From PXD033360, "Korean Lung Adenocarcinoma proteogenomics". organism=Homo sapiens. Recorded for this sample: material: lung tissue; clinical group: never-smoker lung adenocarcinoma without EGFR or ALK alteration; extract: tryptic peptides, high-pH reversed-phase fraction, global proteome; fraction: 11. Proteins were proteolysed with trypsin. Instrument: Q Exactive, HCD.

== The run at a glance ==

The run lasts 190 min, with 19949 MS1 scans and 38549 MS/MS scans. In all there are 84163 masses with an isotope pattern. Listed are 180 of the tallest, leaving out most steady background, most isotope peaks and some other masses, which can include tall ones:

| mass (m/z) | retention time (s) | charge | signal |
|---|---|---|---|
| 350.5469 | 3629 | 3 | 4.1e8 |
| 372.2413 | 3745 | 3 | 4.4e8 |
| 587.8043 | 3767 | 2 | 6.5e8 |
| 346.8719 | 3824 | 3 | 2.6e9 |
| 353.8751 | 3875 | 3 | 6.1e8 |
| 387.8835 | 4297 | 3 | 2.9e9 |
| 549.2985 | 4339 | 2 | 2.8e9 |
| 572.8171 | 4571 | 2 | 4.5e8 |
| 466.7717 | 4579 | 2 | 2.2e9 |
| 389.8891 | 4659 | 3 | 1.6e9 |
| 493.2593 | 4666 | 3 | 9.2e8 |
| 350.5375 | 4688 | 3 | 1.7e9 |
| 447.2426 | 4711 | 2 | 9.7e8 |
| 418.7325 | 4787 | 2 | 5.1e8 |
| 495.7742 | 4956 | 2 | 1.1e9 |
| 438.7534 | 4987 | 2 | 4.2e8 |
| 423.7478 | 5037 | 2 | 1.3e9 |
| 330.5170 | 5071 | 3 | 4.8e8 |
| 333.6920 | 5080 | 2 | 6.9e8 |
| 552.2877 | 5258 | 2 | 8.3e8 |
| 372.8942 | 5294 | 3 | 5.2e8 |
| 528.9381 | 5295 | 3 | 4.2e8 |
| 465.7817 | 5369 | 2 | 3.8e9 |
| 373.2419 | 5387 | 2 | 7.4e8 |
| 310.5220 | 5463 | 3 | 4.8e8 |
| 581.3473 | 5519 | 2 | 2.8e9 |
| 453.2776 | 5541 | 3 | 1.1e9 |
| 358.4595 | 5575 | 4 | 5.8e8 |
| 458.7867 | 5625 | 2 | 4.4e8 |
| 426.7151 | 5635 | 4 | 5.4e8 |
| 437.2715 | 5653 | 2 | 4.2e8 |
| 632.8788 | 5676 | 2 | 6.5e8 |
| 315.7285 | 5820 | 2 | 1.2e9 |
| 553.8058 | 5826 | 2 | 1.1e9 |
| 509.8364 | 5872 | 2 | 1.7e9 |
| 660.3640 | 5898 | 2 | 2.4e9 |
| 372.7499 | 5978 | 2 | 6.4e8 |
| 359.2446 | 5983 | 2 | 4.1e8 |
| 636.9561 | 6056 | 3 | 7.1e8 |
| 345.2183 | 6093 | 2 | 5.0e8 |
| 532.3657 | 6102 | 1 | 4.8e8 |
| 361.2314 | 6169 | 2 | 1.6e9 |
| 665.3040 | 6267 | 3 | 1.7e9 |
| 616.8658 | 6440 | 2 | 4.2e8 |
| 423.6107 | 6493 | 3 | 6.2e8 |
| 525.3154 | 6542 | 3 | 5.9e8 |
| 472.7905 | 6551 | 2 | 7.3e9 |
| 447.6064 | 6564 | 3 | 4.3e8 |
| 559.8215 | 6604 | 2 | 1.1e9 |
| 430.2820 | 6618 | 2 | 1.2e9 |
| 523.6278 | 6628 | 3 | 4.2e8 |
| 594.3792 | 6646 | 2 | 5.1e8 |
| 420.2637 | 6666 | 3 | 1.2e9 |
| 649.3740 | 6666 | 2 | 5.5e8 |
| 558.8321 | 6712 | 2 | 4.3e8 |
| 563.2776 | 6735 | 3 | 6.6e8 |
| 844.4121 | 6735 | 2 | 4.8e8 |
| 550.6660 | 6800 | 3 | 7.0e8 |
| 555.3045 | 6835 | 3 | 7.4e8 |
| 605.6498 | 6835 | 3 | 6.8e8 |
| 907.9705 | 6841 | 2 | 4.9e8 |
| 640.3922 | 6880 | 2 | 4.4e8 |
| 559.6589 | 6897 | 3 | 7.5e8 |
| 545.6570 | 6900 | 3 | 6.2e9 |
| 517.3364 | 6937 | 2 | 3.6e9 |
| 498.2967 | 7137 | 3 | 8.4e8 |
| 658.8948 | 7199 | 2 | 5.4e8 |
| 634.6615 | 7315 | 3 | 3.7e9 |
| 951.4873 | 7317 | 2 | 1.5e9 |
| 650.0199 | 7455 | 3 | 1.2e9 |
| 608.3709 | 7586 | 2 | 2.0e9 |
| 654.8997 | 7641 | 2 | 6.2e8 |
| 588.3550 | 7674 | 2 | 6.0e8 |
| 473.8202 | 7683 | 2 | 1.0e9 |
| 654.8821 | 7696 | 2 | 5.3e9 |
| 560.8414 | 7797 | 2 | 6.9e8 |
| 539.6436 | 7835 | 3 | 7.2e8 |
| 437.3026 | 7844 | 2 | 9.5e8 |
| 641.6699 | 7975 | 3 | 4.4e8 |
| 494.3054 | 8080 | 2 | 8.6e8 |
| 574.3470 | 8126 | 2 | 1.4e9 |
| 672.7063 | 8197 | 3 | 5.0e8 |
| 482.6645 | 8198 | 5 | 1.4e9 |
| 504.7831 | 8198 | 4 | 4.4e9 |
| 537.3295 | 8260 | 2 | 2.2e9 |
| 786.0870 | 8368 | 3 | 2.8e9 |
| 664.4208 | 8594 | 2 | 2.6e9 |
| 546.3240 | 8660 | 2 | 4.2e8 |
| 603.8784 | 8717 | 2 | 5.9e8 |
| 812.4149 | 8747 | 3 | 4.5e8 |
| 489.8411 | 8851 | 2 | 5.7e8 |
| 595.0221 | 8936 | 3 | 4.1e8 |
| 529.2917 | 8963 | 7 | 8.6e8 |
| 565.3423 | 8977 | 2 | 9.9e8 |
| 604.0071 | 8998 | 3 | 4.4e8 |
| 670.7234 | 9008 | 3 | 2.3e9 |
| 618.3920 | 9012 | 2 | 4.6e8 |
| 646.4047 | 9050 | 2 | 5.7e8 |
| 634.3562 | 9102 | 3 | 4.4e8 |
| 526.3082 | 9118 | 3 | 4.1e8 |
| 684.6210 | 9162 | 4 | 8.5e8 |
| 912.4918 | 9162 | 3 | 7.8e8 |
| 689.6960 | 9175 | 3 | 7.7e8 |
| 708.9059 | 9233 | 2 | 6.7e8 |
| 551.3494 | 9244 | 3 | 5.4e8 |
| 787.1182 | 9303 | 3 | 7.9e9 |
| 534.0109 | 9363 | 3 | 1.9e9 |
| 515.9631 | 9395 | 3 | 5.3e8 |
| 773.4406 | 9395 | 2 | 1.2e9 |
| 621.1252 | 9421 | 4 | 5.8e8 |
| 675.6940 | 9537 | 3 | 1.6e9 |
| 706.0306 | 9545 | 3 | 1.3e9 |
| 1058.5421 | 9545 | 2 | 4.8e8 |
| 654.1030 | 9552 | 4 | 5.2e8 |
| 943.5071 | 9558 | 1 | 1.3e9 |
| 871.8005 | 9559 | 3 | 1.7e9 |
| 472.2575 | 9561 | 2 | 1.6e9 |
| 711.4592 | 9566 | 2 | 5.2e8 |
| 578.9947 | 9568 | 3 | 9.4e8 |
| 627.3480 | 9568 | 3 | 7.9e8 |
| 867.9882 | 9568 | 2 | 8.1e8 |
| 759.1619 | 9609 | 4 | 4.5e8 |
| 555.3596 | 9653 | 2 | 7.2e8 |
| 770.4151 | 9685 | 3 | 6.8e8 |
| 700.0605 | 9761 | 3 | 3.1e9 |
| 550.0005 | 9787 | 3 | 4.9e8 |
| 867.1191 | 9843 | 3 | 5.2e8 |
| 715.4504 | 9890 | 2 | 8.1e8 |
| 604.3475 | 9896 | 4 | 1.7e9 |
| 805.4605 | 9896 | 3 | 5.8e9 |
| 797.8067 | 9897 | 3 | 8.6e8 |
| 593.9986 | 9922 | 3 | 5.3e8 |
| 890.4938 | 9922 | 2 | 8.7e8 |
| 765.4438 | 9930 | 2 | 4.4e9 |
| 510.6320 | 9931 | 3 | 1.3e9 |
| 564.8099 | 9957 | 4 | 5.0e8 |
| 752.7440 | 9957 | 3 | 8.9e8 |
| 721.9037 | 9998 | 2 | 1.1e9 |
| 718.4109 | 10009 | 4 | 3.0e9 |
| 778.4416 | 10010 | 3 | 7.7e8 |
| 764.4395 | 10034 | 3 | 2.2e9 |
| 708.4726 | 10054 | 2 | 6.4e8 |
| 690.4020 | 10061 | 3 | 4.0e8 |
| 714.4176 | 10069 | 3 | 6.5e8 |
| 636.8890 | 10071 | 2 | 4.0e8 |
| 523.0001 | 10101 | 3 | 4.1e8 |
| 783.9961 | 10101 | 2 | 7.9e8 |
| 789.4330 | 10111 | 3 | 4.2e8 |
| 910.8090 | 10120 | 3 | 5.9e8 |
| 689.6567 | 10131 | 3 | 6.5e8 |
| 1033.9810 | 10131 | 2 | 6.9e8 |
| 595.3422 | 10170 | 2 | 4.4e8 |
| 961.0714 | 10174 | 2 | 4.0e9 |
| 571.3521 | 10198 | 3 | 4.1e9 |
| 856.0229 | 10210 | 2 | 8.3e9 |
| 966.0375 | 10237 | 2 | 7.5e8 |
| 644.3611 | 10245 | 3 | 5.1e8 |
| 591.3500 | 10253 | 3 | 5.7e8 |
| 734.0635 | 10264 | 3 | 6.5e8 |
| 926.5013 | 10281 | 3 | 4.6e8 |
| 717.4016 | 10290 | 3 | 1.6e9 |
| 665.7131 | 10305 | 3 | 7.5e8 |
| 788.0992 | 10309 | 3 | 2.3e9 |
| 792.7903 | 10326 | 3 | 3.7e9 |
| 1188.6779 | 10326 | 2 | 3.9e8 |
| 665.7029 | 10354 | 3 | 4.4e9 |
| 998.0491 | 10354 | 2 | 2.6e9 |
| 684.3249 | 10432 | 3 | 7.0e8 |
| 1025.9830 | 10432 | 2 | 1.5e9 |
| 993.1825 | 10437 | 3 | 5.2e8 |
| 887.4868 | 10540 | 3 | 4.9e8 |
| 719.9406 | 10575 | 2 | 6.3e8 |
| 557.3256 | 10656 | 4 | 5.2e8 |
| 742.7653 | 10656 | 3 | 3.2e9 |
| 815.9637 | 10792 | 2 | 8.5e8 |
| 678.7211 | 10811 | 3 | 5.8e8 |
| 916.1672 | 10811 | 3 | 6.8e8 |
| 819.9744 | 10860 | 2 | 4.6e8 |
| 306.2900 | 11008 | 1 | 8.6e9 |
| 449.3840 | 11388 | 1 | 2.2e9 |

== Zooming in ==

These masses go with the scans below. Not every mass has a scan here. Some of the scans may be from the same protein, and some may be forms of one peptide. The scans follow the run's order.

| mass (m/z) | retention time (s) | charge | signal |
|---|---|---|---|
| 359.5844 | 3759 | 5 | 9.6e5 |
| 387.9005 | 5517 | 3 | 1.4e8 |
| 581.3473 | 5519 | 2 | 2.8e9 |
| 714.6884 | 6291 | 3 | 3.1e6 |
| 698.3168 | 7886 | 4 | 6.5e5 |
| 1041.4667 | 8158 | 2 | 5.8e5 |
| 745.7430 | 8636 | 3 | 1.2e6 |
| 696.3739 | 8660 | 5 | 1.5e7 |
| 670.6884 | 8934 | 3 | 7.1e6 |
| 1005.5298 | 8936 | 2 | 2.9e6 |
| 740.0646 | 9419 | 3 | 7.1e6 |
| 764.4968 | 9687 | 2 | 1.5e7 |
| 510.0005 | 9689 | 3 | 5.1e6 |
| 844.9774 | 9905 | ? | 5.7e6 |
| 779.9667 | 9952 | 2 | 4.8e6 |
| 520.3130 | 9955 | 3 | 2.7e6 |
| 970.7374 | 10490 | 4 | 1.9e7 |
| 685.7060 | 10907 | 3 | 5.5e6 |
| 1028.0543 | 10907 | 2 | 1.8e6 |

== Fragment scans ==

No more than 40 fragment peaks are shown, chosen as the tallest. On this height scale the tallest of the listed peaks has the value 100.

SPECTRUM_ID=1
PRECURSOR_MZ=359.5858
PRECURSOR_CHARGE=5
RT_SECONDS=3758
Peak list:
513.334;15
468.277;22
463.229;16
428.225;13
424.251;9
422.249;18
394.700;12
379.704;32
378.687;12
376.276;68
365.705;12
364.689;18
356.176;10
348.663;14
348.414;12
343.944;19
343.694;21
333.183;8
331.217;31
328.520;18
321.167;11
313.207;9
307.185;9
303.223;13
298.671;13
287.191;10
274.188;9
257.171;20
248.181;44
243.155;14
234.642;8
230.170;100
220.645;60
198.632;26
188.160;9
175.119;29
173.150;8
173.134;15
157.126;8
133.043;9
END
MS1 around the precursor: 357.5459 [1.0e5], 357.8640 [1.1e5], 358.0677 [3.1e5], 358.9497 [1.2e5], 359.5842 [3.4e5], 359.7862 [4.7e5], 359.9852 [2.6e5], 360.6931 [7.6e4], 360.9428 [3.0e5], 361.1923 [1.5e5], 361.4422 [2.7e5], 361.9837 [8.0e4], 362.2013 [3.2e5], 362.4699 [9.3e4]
Rank 1: [TMT6plex]-THQC[Carbamidomethyl]LHC[Carbamidomethyl]DHK[TMT6plex]
Confidence: high
Alternative assignments: none
Annotated peaks: {"376.276": "y1+", "513.334": "y2+", "257.171": "y2++", "394.700": "y4++", "463.229": "y5++", "331.217": "b1+", "468.277": "b2+", "234.642": "b2++", "298.671": "b3++", "378.687": "b4++", "303.223": "a1+", "356.176": "precursor-NH3^5", "133.043": "imm C(cam)", "230.170": "cleaved tag"}

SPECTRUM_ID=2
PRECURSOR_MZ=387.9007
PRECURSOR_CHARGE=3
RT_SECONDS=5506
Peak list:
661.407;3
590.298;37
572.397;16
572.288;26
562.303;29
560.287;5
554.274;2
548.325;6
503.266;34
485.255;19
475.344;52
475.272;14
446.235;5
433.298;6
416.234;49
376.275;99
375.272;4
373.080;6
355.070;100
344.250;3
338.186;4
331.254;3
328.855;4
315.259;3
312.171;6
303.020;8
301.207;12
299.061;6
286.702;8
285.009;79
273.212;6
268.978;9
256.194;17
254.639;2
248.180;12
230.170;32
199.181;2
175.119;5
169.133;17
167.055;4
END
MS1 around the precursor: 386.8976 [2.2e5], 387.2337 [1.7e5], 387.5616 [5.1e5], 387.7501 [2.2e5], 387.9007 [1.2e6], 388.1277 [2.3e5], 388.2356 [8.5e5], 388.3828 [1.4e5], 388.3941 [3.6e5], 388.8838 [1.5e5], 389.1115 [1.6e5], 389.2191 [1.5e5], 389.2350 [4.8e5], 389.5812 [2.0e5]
Rank 1: [TMT6plex]-ADSSPVK[TMT6plex]
Confidence: high
Alternative assignments: none
Annotated peaks: {"376.275": "y1+", "475.344": "y2+", "572.397": "y3+", "286.702": "y3++", "301.207": "b1+", "416.234": "b2+", "503.266": "b3+", "590.298": "b4+", "485.255": "b3-H2O+", "572.288": "b4-H2O+", "273.212": "a1+", "475.272": "a3+", "562.303": "a4+", "230.170": "cleaved tag"}

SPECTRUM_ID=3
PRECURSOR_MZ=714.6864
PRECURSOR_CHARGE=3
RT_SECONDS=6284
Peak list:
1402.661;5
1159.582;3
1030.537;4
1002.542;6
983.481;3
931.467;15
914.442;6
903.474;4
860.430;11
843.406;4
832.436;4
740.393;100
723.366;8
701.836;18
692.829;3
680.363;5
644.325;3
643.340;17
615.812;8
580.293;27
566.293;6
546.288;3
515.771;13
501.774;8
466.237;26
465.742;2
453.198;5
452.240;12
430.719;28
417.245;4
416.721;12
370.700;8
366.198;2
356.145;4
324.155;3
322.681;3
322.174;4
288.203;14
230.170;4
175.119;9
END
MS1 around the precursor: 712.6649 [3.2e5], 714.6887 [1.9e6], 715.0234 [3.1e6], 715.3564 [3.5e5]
Rank 1: [TMT6plex]-REESEAVEAGDPPEELR
Confidence: high
Alternative assignments: none
Annotated peaks: {"175.119": "y1+", "288.203": "y2+", "417.245": "y3+", "546.288": "y4+", "643.340": "y5+", "322.174": "y5++", "740.393": "y6+", "370.700": "y6++", "983.481": "y9+", "322.681": "b3++", "366.198": "b4++", "860.430": "b5+", "430.719": "b5++", "931.467": "b6+", "466.237": "b6++", "1030.537": "b7+", "515.771": "b7++", "1159.582": "b8+", "580.293": "b8++", "615.812": "b9++", "644.325": "b10++", "1402.661": "b11+", "701.836": "b11++", "723.366": "y6-NH3+", "843.406": "b5-NH3+", "914.442": "b6-NH3+", "692.829": "b11-H2O++", "832.436": "a5+", "903.474": "a6+", "1002.542": "a7+", "324.155": "int. PPE", "356.145": "int. PEE", "453.198": "int. PPEE", "230.170": "cleaved tag"}

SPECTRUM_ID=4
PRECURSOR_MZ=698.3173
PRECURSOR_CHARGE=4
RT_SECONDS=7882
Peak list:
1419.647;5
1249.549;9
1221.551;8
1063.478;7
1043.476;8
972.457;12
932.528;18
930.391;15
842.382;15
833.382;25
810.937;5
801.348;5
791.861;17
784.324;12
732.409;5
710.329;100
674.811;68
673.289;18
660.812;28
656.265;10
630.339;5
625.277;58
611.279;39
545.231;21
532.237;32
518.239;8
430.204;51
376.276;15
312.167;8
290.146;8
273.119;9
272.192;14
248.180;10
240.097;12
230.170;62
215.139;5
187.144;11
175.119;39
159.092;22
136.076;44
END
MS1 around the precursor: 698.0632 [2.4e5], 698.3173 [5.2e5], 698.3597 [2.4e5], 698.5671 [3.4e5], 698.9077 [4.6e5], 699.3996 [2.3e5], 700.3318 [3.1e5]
Rank 1: [TMT6plex]-ERDSEGC[Carbamidomethyl]WVAYTLEQQDGM[Oxidation]DR
Confidence: fairly high
Alternative assignments: none
Annotated peaks: {"175.119": "y1+", "290.146": "y2+", "630.339": "b3+", "532.237": "b7++", "1249.549": "b8+", "625.277": "b8++", "674.811": "b9++", "1419.647": "b10+", "710.329": "b10++", "791.861": "b11++", "842.382": "b12++", "273.119": "y2-NH3+", "430.204": "y4-CH4SO+", "673.289": "y6-CH4SO+", "801.348": "y7-CH4SO+", "930.391": "y8-CH4SO+", "1043.476": "y9-CH4SO+", "545.231": "y9-H2O++", "833.382": "b12-H2O++", "1221.551": "a8+", "187.144": "int. TL-CO", "215.139": "int. TL", "136.076": "imm Y", "159.092": "imm W", "230.170": "cleaved tag"}

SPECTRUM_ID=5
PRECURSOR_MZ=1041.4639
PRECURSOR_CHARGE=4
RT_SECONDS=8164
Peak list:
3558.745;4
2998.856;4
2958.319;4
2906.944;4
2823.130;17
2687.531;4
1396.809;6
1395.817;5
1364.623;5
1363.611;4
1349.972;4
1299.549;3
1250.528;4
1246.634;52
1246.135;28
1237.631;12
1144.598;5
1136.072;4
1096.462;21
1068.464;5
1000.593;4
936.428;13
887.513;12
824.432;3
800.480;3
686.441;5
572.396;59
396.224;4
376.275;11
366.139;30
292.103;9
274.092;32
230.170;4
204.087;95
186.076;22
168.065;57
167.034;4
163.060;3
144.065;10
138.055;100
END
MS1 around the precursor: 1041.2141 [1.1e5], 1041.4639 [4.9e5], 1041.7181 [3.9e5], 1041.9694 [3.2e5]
Rank 1: [TMT6plex]-N[Glycan:HexNAc3Hex6NeuAc1]C[Carbamidomethyl]SAAC[Carbamidomethyl]PGLQLSNNPVK[TMT6plex] with an M+2 precursor
Confidence: fairly high
Alternative assignments: none
Annotated peaks: {"376.275": "y1+", "572.396": "y3+", "686.441": "y4+", "800.480": "y5+", "887.513": "y6+", "1000.593": "y7+", "1395.817": "y11+", "138.055": "oxonium HexNAc fragment", "144.065": "oxonium HexNAc fragment", "168.065": "oxonium HexNAc-2H2O", "186.076": "oxonium HexNAc-H2O", "204.087": "oxonium HexNAc", "274.092": "oxonium NeuAc-H2O", "292.103": "oxonium NeuAc", "366.139": "oxonium HexHexNAc", "1144.598": "Y0++", "1246.135": "Y1++", "396.224": "int. PGLQ", "230.170": "cleaved tag", "1246.634": "Y1++ M+1", "1396.809": "y11+ M+1"}

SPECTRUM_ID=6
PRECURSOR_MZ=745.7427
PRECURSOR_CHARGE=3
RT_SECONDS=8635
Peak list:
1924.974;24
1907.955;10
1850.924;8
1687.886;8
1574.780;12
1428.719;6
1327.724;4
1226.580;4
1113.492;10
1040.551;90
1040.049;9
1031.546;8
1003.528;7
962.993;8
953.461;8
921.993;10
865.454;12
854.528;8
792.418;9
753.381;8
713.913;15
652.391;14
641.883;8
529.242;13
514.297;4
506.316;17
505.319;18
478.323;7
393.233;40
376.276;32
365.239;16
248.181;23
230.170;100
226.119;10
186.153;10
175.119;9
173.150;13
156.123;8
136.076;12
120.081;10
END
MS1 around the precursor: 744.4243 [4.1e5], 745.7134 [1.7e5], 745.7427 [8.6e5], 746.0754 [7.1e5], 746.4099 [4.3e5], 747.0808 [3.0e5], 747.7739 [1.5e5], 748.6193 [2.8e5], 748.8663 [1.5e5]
Rank 1: [TMT6plex]-YISC[Carbamidomethyl]AEC[Carbamidomethyl]LK[TMT6plex]FEK[TMT6plex]
Confidence: high
Alternative assignments: none
Annotated peaks: {"376.276": "y1+", "505.319": "y2+", "652.391": "y3+", "641.883": "y6++", "865.454": "y10++", "921.993": "y11++", "393.233": "b1+", "506.316": "b2+", "753.381": "b4+", "953.461": "b6+", "1113.492": "b7+", "1226.580": "b8+", "792.418": "b9++", "365.239": "a1+", "478.323": "a2+", "120.081": "imm F", "136.076": "imm Y", "230.170": "cleaved tag"}

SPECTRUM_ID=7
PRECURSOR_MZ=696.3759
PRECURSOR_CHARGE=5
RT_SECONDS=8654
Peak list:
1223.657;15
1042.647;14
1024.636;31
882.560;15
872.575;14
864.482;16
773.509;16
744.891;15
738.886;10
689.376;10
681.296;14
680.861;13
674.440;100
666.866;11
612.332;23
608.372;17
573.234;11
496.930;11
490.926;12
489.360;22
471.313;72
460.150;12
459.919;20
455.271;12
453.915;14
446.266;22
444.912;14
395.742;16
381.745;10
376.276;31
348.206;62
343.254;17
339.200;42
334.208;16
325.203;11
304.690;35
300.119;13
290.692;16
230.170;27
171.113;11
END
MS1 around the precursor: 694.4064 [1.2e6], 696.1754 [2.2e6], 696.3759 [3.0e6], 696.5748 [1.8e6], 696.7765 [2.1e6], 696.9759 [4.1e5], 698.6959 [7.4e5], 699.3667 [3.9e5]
Rank 1: [TMT6plex]-IQHSITAQDHQPTPDSC[Carbamidomethyl]IISM[Oxidation]VVGQLK[TMT6plex]
Confidence: fairly high
Alternative assignments: none
Annotated peaks: {"376.276": "y1+", "489.360": "y2+", "674.440": "y4+", "773.509": "y5+", "872.575": "y6+", "343.254": "b1+", "471.313": "b2+", "608.372": "b3+", "304.690": "b3++", "348.206": "b4++", "455.271": "b6++", "1223.657": "b9+", "612.332": "b9++", "680.861": "b10++", "744.891": "b11++", "496.930": "b11+++", "1042.647": "y8-CH4SO+", "339.200": "b4-H2O++", "395.742": "b5-H2O++", "446.266": "b6-H2O++", "300.119": "int. PDS", "460.150": "int. PDSC[Carbamidomethyl]", "573.234": "int. PDSC[Carbamidomethyl]I", "230.170": "cleaved tag"}

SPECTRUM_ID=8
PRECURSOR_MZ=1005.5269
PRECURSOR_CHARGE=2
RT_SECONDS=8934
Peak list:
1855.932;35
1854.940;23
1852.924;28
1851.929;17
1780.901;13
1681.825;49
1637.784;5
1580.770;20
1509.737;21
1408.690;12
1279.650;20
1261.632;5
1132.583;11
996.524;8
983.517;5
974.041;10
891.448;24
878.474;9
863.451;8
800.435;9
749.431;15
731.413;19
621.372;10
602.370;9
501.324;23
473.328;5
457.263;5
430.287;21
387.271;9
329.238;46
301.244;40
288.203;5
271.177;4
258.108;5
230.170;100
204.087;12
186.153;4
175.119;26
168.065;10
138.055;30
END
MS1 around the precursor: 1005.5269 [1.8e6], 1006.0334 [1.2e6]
Rank 1: [TMT6plex]-VTATEC[Carbamidomethyl]IQEQSFVIR
Confidence: high
Alternative assignments: none
Annotated peaks: {"175.119": "y1+", "288.203": "y2+", "387.271": "y3+", "621.372": "y5+", "749.431": "y6+", "878.474": "y7+", "1279.650": "y10+", "1408.690": "y11+", "1509.737": "y12+", "1580.770": "y13+", "1681.825": "y14+", "329.238": "b1+", "430.287": "b2+", "501.324": "b3+", "602.370": "b4+", "731.413": "b5+", "891.448": "b6+", "1132.583": "b8+", "1261.632": "b9+", "271.177": "y2-NH3+", "301.244": "a1+", "473.328": "a3+", "863.451": "a6+", "996.524": "precursor-H2O++", "258.108": "int. QE", "230.170": "cleaved tag"}

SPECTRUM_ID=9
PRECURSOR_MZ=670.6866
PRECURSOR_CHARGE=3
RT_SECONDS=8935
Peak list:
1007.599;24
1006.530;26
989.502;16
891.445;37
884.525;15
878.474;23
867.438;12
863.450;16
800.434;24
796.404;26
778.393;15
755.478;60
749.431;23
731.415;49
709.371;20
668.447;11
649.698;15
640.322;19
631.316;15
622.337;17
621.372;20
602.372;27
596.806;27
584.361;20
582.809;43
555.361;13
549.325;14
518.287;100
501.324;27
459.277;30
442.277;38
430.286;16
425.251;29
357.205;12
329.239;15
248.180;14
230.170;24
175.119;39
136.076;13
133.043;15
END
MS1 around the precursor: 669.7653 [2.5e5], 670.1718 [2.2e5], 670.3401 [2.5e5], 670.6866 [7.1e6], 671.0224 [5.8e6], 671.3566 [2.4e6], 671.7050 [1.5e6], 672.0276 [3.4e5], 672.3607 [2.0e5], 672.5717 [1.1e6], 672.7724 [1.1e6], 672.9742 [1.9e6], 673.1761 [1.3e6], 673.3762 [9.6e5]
Same neutral mass as scan 8, in a different charge state and at about the same time. Recurring here: scan 8's b3+, b4+, b5+, b6+, y1+, y5+, y6+ and y7+.
Rank 1: [TMT6plex]-VTATEC[Carbamidomethyl]IQEQSFVIR
Confidence: high
Alternative assignments: none
Annotated peaks: {"175.119": "y1+", "621.372": "y5+", "749.431": "y6+", "878.474": "y7+", "1006.530": "y8+", "640.322": "y10++", "329.239": "b1+", "430.286": "b2+", "501.324": "b3+", "602.372": "b4+", "731.415": "b5+", "891.445": "b6+", "989.502": "y8-NH3+", "631.316": "y10-H2O++", "584.361": "b4-H2O+", "863.450": "a6+", "133.043": "imm C(cam)", "230.170": "cleaved tag"}

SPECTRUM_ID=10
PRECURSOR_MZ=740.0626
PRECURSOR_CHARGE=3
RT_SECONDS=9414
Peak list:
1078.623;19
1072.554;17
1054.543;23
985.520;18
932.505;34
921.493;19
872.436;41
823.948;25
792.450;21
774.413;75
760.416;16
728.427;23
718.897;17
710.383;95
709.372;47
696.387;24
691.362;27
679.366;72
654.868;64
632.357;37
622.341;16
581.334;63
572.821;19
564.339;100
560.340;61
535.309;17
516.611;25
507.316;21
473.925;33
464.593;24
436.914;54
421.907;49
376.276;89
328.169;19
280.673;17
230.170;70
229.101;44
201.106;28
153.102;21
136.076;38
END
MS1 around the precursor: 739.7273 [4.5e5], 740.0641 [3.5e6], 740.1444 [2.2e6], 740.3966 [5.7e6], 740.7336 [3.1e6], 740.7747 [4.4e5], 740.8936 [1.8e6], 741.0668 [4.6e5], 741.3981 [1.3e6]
Rank 1: [TMT6plex]-YAASSYLSLTP[Oxidation]EQWK[TMT6plex]
Confidence: very low
Alternative assignments: [TMT6plex]-YAASSYLSLTPEQW[Oxidation]K[TMT6plex], very low
These differ only in where the modification sits.
Annotated peaks (first sequence): {"376.276": "y1+", "932.505": "y5+", "535.309": "b3+", "622.341": "b4+", "709.372": "b5+", "872.436": "b6+", "985.520": "b7+", "1072.554": "b8+", "691.362": "b5-H2O+", "1054.543": "b8-H2O+", "507.316": "a3+", "136.076": "imm Y", "230.170": "cleaved tag"}

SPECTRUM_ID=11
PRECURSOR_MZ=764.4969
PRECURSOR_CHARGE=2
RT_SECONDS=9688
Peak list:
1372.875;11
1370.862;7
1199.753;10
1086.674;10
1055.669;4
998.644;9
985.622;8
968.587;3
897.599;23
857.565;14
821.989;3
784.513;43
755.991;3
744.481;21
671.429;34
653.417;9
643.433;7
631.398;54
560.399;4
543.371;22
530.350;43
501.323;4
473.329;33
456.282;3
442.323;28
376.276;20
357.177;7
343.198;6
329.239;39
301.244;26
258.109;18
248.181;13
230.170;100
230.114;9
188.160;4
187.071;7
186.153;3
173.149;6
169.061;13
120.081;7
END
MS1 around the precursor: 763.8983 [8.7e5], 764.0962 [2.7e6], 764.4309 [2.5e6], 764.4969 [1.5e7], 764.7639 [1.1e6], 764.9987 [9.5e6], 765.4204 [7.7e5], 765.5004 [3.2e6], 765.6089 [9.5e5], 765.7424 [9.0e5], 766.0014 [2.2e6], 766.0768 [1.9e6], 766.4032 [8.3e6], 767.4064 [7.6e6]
Rank 1: [TMT6plex]-VLTQLITGPK[TMT6plex]
Confidence: high
Alternative assignments: none
Annotated peaks: {"376.276": "y1+", "473.329": "y2+", "530.350": "y3+", "631.398": "y4+", "744.481": "y5+", "857.565": "y6+", "985.622": "y7+", "1086.674": "y8+", "1199.753": "y9+", "329.239": "b1+", "442.323": "b2+", "543.371": "b3+", "671.429": "b4+", "784.513": "b5+", "897.599": "b6+", "998.644": "b7+", "1055.669": "b8+", "653.417": "b4-H2O+", "301.244": "a1+", "643.433": "a4+", "755.991": "precursor-NH3++", "230.114": "int. TQ", "343.198": "int. LTQ", "456.282": "int. LTQL", "230.170": "cleaved tag"}

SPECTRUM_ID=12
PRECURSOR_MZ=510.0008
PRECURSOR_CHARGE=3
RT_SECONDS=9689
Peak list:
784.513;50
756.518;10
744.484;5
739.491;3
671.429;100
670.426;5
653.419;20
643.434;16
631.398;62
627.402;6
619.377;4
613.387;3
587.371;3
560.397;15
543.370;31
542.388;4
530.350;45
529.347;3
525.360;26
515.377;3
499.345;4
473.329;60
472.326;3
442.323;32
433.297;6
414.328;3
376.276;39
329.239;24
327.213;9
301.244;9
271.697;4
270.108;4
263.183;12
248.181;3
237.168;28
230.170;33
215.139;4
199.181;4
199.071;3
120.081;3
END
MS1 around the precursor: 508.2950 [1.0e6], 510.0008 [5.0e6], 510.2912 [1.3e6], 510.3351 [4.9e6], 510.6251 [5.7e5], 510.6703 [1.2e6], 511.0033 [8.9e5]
The same neutral mass as scan 11, at another charge and at about the same time. Recurring here: scan 11's b3+, b4+, b5+, y1+, y2+, y3+, y4+ and y5+.
Rank 1: [TMT6plex]-VLTQLITGPK[TMT6plex]
Confidence: high
Alternative assignments: none
Annotated peaks: {"376.276": "y1+", "473.329": "y2+", "237.168": "y2++", "530.350": "y3+", "631.398": "y4+", "744.484": "y5+", "329.239": "b1+", "442.323": "b2+", "543.370": "b3+", "671.429": "b4+", "784.513": "b5+", "613.387": "y4-H2O+", "525.360": "b3-H2O+", "653.419": "b4-H2O+", "301.244": "a1+", "414.328": "a2+", "515.377": "a3+", "643.434": "a4+", "756.518": "a5+", "215.139": "int. LT", "230.170": "cleaved tag"}

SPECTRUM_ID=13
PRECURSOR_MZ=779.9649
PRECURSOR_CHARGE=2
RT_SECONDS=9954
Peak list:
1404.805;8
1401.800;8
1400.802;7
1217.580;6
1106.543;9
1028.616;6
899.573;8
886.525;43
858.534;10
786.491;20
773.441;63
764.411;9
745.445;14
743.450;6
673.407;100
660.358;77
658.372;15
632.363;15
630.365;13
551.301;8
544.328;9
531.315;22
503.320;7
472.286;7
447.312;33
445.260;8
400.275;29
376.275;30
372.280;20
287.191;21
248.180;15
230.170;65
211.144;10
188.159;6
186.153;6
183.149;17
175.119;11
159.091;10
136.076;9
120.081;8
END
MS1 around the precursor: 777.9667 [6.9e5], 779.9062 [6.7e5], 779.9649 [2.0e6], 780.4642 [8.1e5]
Rank 1: [TMT6plex]-GLMELLPEAK[TMT6plex]
Confidence: high
Alternative assignments: none
Annotated peaks: {"376.275": "y1+", "447.312": "y2+", "673.407": "y4+", "786.491": "y5+", "899.573": "y6+", "1028.616": "y7+", "287.191": "b1+", "400.275": "b2+", "531.315": "b3+", "660.358": "b4+", "773.441": "b5+", "886.525": "b6+", "372.280": "a2+", "503.320": "a3+", "632.363": "a4+", "745.445": "a5+", "858.534": "a6+", "183.149": "int. LP-CO", "211.144": "int. LP", "230.170": "cleaved tag"}

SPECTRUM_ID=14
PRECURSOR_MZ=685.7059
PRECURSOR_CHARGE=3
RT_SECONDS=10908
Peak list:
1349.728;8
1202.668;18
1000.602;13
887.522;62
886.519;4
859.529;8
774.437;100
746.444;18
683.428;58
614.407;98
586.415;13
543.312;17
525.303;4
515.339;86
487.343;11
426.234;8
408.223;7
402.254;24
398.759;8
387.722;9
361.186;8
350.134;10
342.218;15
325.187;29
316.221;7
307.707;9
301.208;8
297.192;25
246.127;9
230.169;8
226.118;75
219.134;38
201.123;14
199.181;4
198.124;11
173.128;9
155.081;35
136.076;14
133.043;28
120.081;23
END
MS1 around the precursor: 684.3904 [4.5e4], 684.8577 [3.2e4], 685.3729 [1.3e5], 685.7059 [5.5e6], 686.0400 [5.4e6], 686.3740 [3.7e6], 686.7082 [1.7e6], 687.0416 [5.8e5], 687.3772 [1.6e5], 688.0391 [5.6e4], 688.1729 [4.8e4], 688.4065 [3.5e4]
Rank 1: [TMT6plex]-ATLVC[Carbamidomethyl]LISDFYPGAVTV
Confidence: high
Alternative assignments: none
Annotated peaks: {"219.134": "y2+", "543.312": "y6+", "301.208": "b1+", "402.254": "b2+", "515.339": "b3+", "614.407": "b4+", "774.437": "b5+", "887.522": "b6+", "1000.602": "b7+", "1202.668": "b9+", "1349.728": "b10+", "201.123": "y2-H2O+", "525.303": "y6-H2O+", "487.343": "a3+", "586.415": "a4+", "746.444": "a5+", "859.529": "a6+", "155.081": "int. PG", "226.118": "int. PGA", "325.187": "int. PGAV", "350.134": "int. SDF", "426.234": "int. PGAVT", "120.081": "imm F", "133.043": "imm C(cam)", "136.076": "imm Y", "230.169": "cleaved tag"}

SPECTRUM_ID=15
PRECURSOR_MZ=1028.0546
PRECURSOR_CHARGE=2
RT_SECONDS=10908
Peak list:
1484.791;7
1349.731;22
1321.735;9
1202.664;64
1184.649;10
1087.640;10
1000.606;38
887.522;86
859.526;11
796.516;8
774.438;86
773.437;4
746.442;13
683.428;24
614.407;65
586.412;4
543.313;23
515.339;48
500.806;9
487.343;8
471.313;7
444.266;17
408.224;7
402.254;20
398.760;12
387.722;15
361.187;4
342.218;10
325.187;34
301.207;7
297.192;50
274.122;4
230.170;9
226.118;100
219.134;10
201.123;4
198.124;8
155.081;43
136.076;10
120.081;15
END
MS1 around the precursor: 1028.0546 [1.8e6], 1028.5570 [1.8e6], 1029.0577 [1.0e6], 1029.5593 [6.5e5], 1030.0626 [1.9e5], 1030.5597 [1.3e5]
Same neutral mass as scan 14, at another charge and at about the same time. The peaks in common include that scan's b4+, b5+, b6+, b7+, b9+, b10+, y2+ and y6+.
Rank 1: [TMT6plex]-ATLVC[Carbamidomethyl]LISDFYPGAVTV
Confidence: high
Alternative assignments: none
Annotated peaks: {"219.134": "y2+", "543.313": "y6+", "301.207": "b1+", "402.254": "b2+", "515.339": "b3+", "614.407": "b4+", "774.438": "b5+", "887.522": "b6+", "1000.606": "b7+", "1087.640": "b8+", "1202.664": "b9+", "1349.731": "b10+", "201.123": "y2-H2O+", "1184.649": "b9-H2O+", "487.343": "a3+", "586.412": "a4+", "746.442": "a5+", "859.526": "a6+", "1321.735": "a10+", "155.081": "int. PG", "226.118": "int. PGA", "274.122": "int. C[Carbamidomethyl]L", "325.187": "int. PGAV", "120.081": "imm F", "136.076": "imm Y", "230.170": "cleaved tag"}

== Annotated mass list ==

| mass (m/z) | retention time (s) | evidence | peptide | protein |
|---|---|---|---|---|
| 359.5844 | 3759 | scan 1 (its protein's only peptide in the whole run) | [TMT6plex]-THQC[Carbamidomethyl]LHC[Carbamidomethyl]DHK[TMT6plex] | ZFY (or a close relative) (rests on one peptide) |
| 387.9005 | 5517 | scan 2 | [TMT6plex]-ADSSPVK[TMT6plex] | IGLC2 (or a close relative) |
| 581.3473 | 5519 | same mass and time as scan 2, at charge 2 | [TMT6plex]-ADSSPVK[TMT6plex] | IGLC2 (or a close relative) |
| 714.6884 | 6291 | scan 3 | [TMT6plex]-REESEAVEAGDPPEELR | PTPN23 |
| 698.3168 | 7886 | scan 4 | [TMT6plex]-ERDSEGC[Carbamidomethyl]WVAYTLEQQDGM[Oxidation]DR | ITGB2 |
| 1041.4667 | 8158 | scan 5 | [TMT6plex]-N[Glycan:HexNAc3Hex6NeuAc1]C[Carbamidomethyl]SAAC[Carbamidomethyl]PGLQLSNNPVK[TMT6plex] with an M+2 precursor | ITGB2 |
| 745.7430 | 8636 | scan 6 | [TMT6plex]-YISC[Carbamidomethyl]AEC[Carbamidomethyl]LK[TMT6plex]FEK[TMT6plex] | ITGB2 |
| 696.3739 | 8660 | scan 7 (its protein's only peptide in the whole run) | [TMT6plex]-IQHSITAQDHQPTPDSC[Carbamidomethyl]IISM[Oxidation]VVGQLK[TMT6plex] | NUTF2 (rests on one peptide) |
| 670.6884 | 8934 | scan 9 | [TMT6plex]-VTATEC[Carbamidomethyl]IQEQSFVIR | ITGB2 |
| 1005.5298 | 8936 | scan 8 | [TMT6plex]-VTATEC[Carbamidomethyl]IQEQSFVIR | ITGB2 |
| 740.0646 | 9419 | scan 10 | [TMT6plex]-YAASSYLSLTP[Oxidation]EQWK[TMT6plex] (only a guess) | IGLC2 (or a close relative), if the peptide is right |
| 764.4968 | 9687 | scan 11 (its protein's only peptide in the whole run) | [TMT6plex]-VLTQLITGPK[TMT6plex] | SGCD (rests on one peptide) |
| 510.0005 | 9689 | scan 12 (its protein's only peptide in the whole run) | [TMT6plex]-VLTQLITGPK[TMT6plex] | SGCD (rests on one peptide) |
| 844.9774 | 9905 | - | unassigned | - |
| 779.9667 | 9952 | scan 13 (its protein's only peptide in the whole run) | [TMT6plex]-GLMELLPEAK[TMT6plex] | ADPRH (rests on one peptide) |
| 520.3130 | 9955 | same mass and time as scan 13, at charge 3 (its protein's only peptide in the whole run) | [TMT6plex]-GLMELLPEAK[TMT6plex] | ADPRH (rests on one peptide) |
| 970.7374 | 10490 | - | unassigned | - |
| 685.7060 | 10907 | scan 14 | [TMT6plex]-ATLVC[Carbamidomethyl]LISDFYPGAVTV | IGLC2 (or a close relative) |
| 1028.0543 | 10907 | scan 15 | [TMT6plex]-ATLVC[Carbamidomethyl]LISDFYPGAVTV | IGLC2 (or a close relative) |

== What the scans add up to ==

- Scans 2, 14 and 15: 2 peptides of Immunoglobulin lambda constant 2 (IGLC2, P0DOY2). These scans cover residues 24-40 and 44-50 of its 106 residues. Each could also come from a close relative. Scan 10 may belong here too.
- Scans 4, 5, 6, 8 and 9: 4 peptides of Integrin beta-2 (ITGB2, P05107). These scans cover residues 415-429, 625-636, 642-658 and 664-684 of its 769 residues.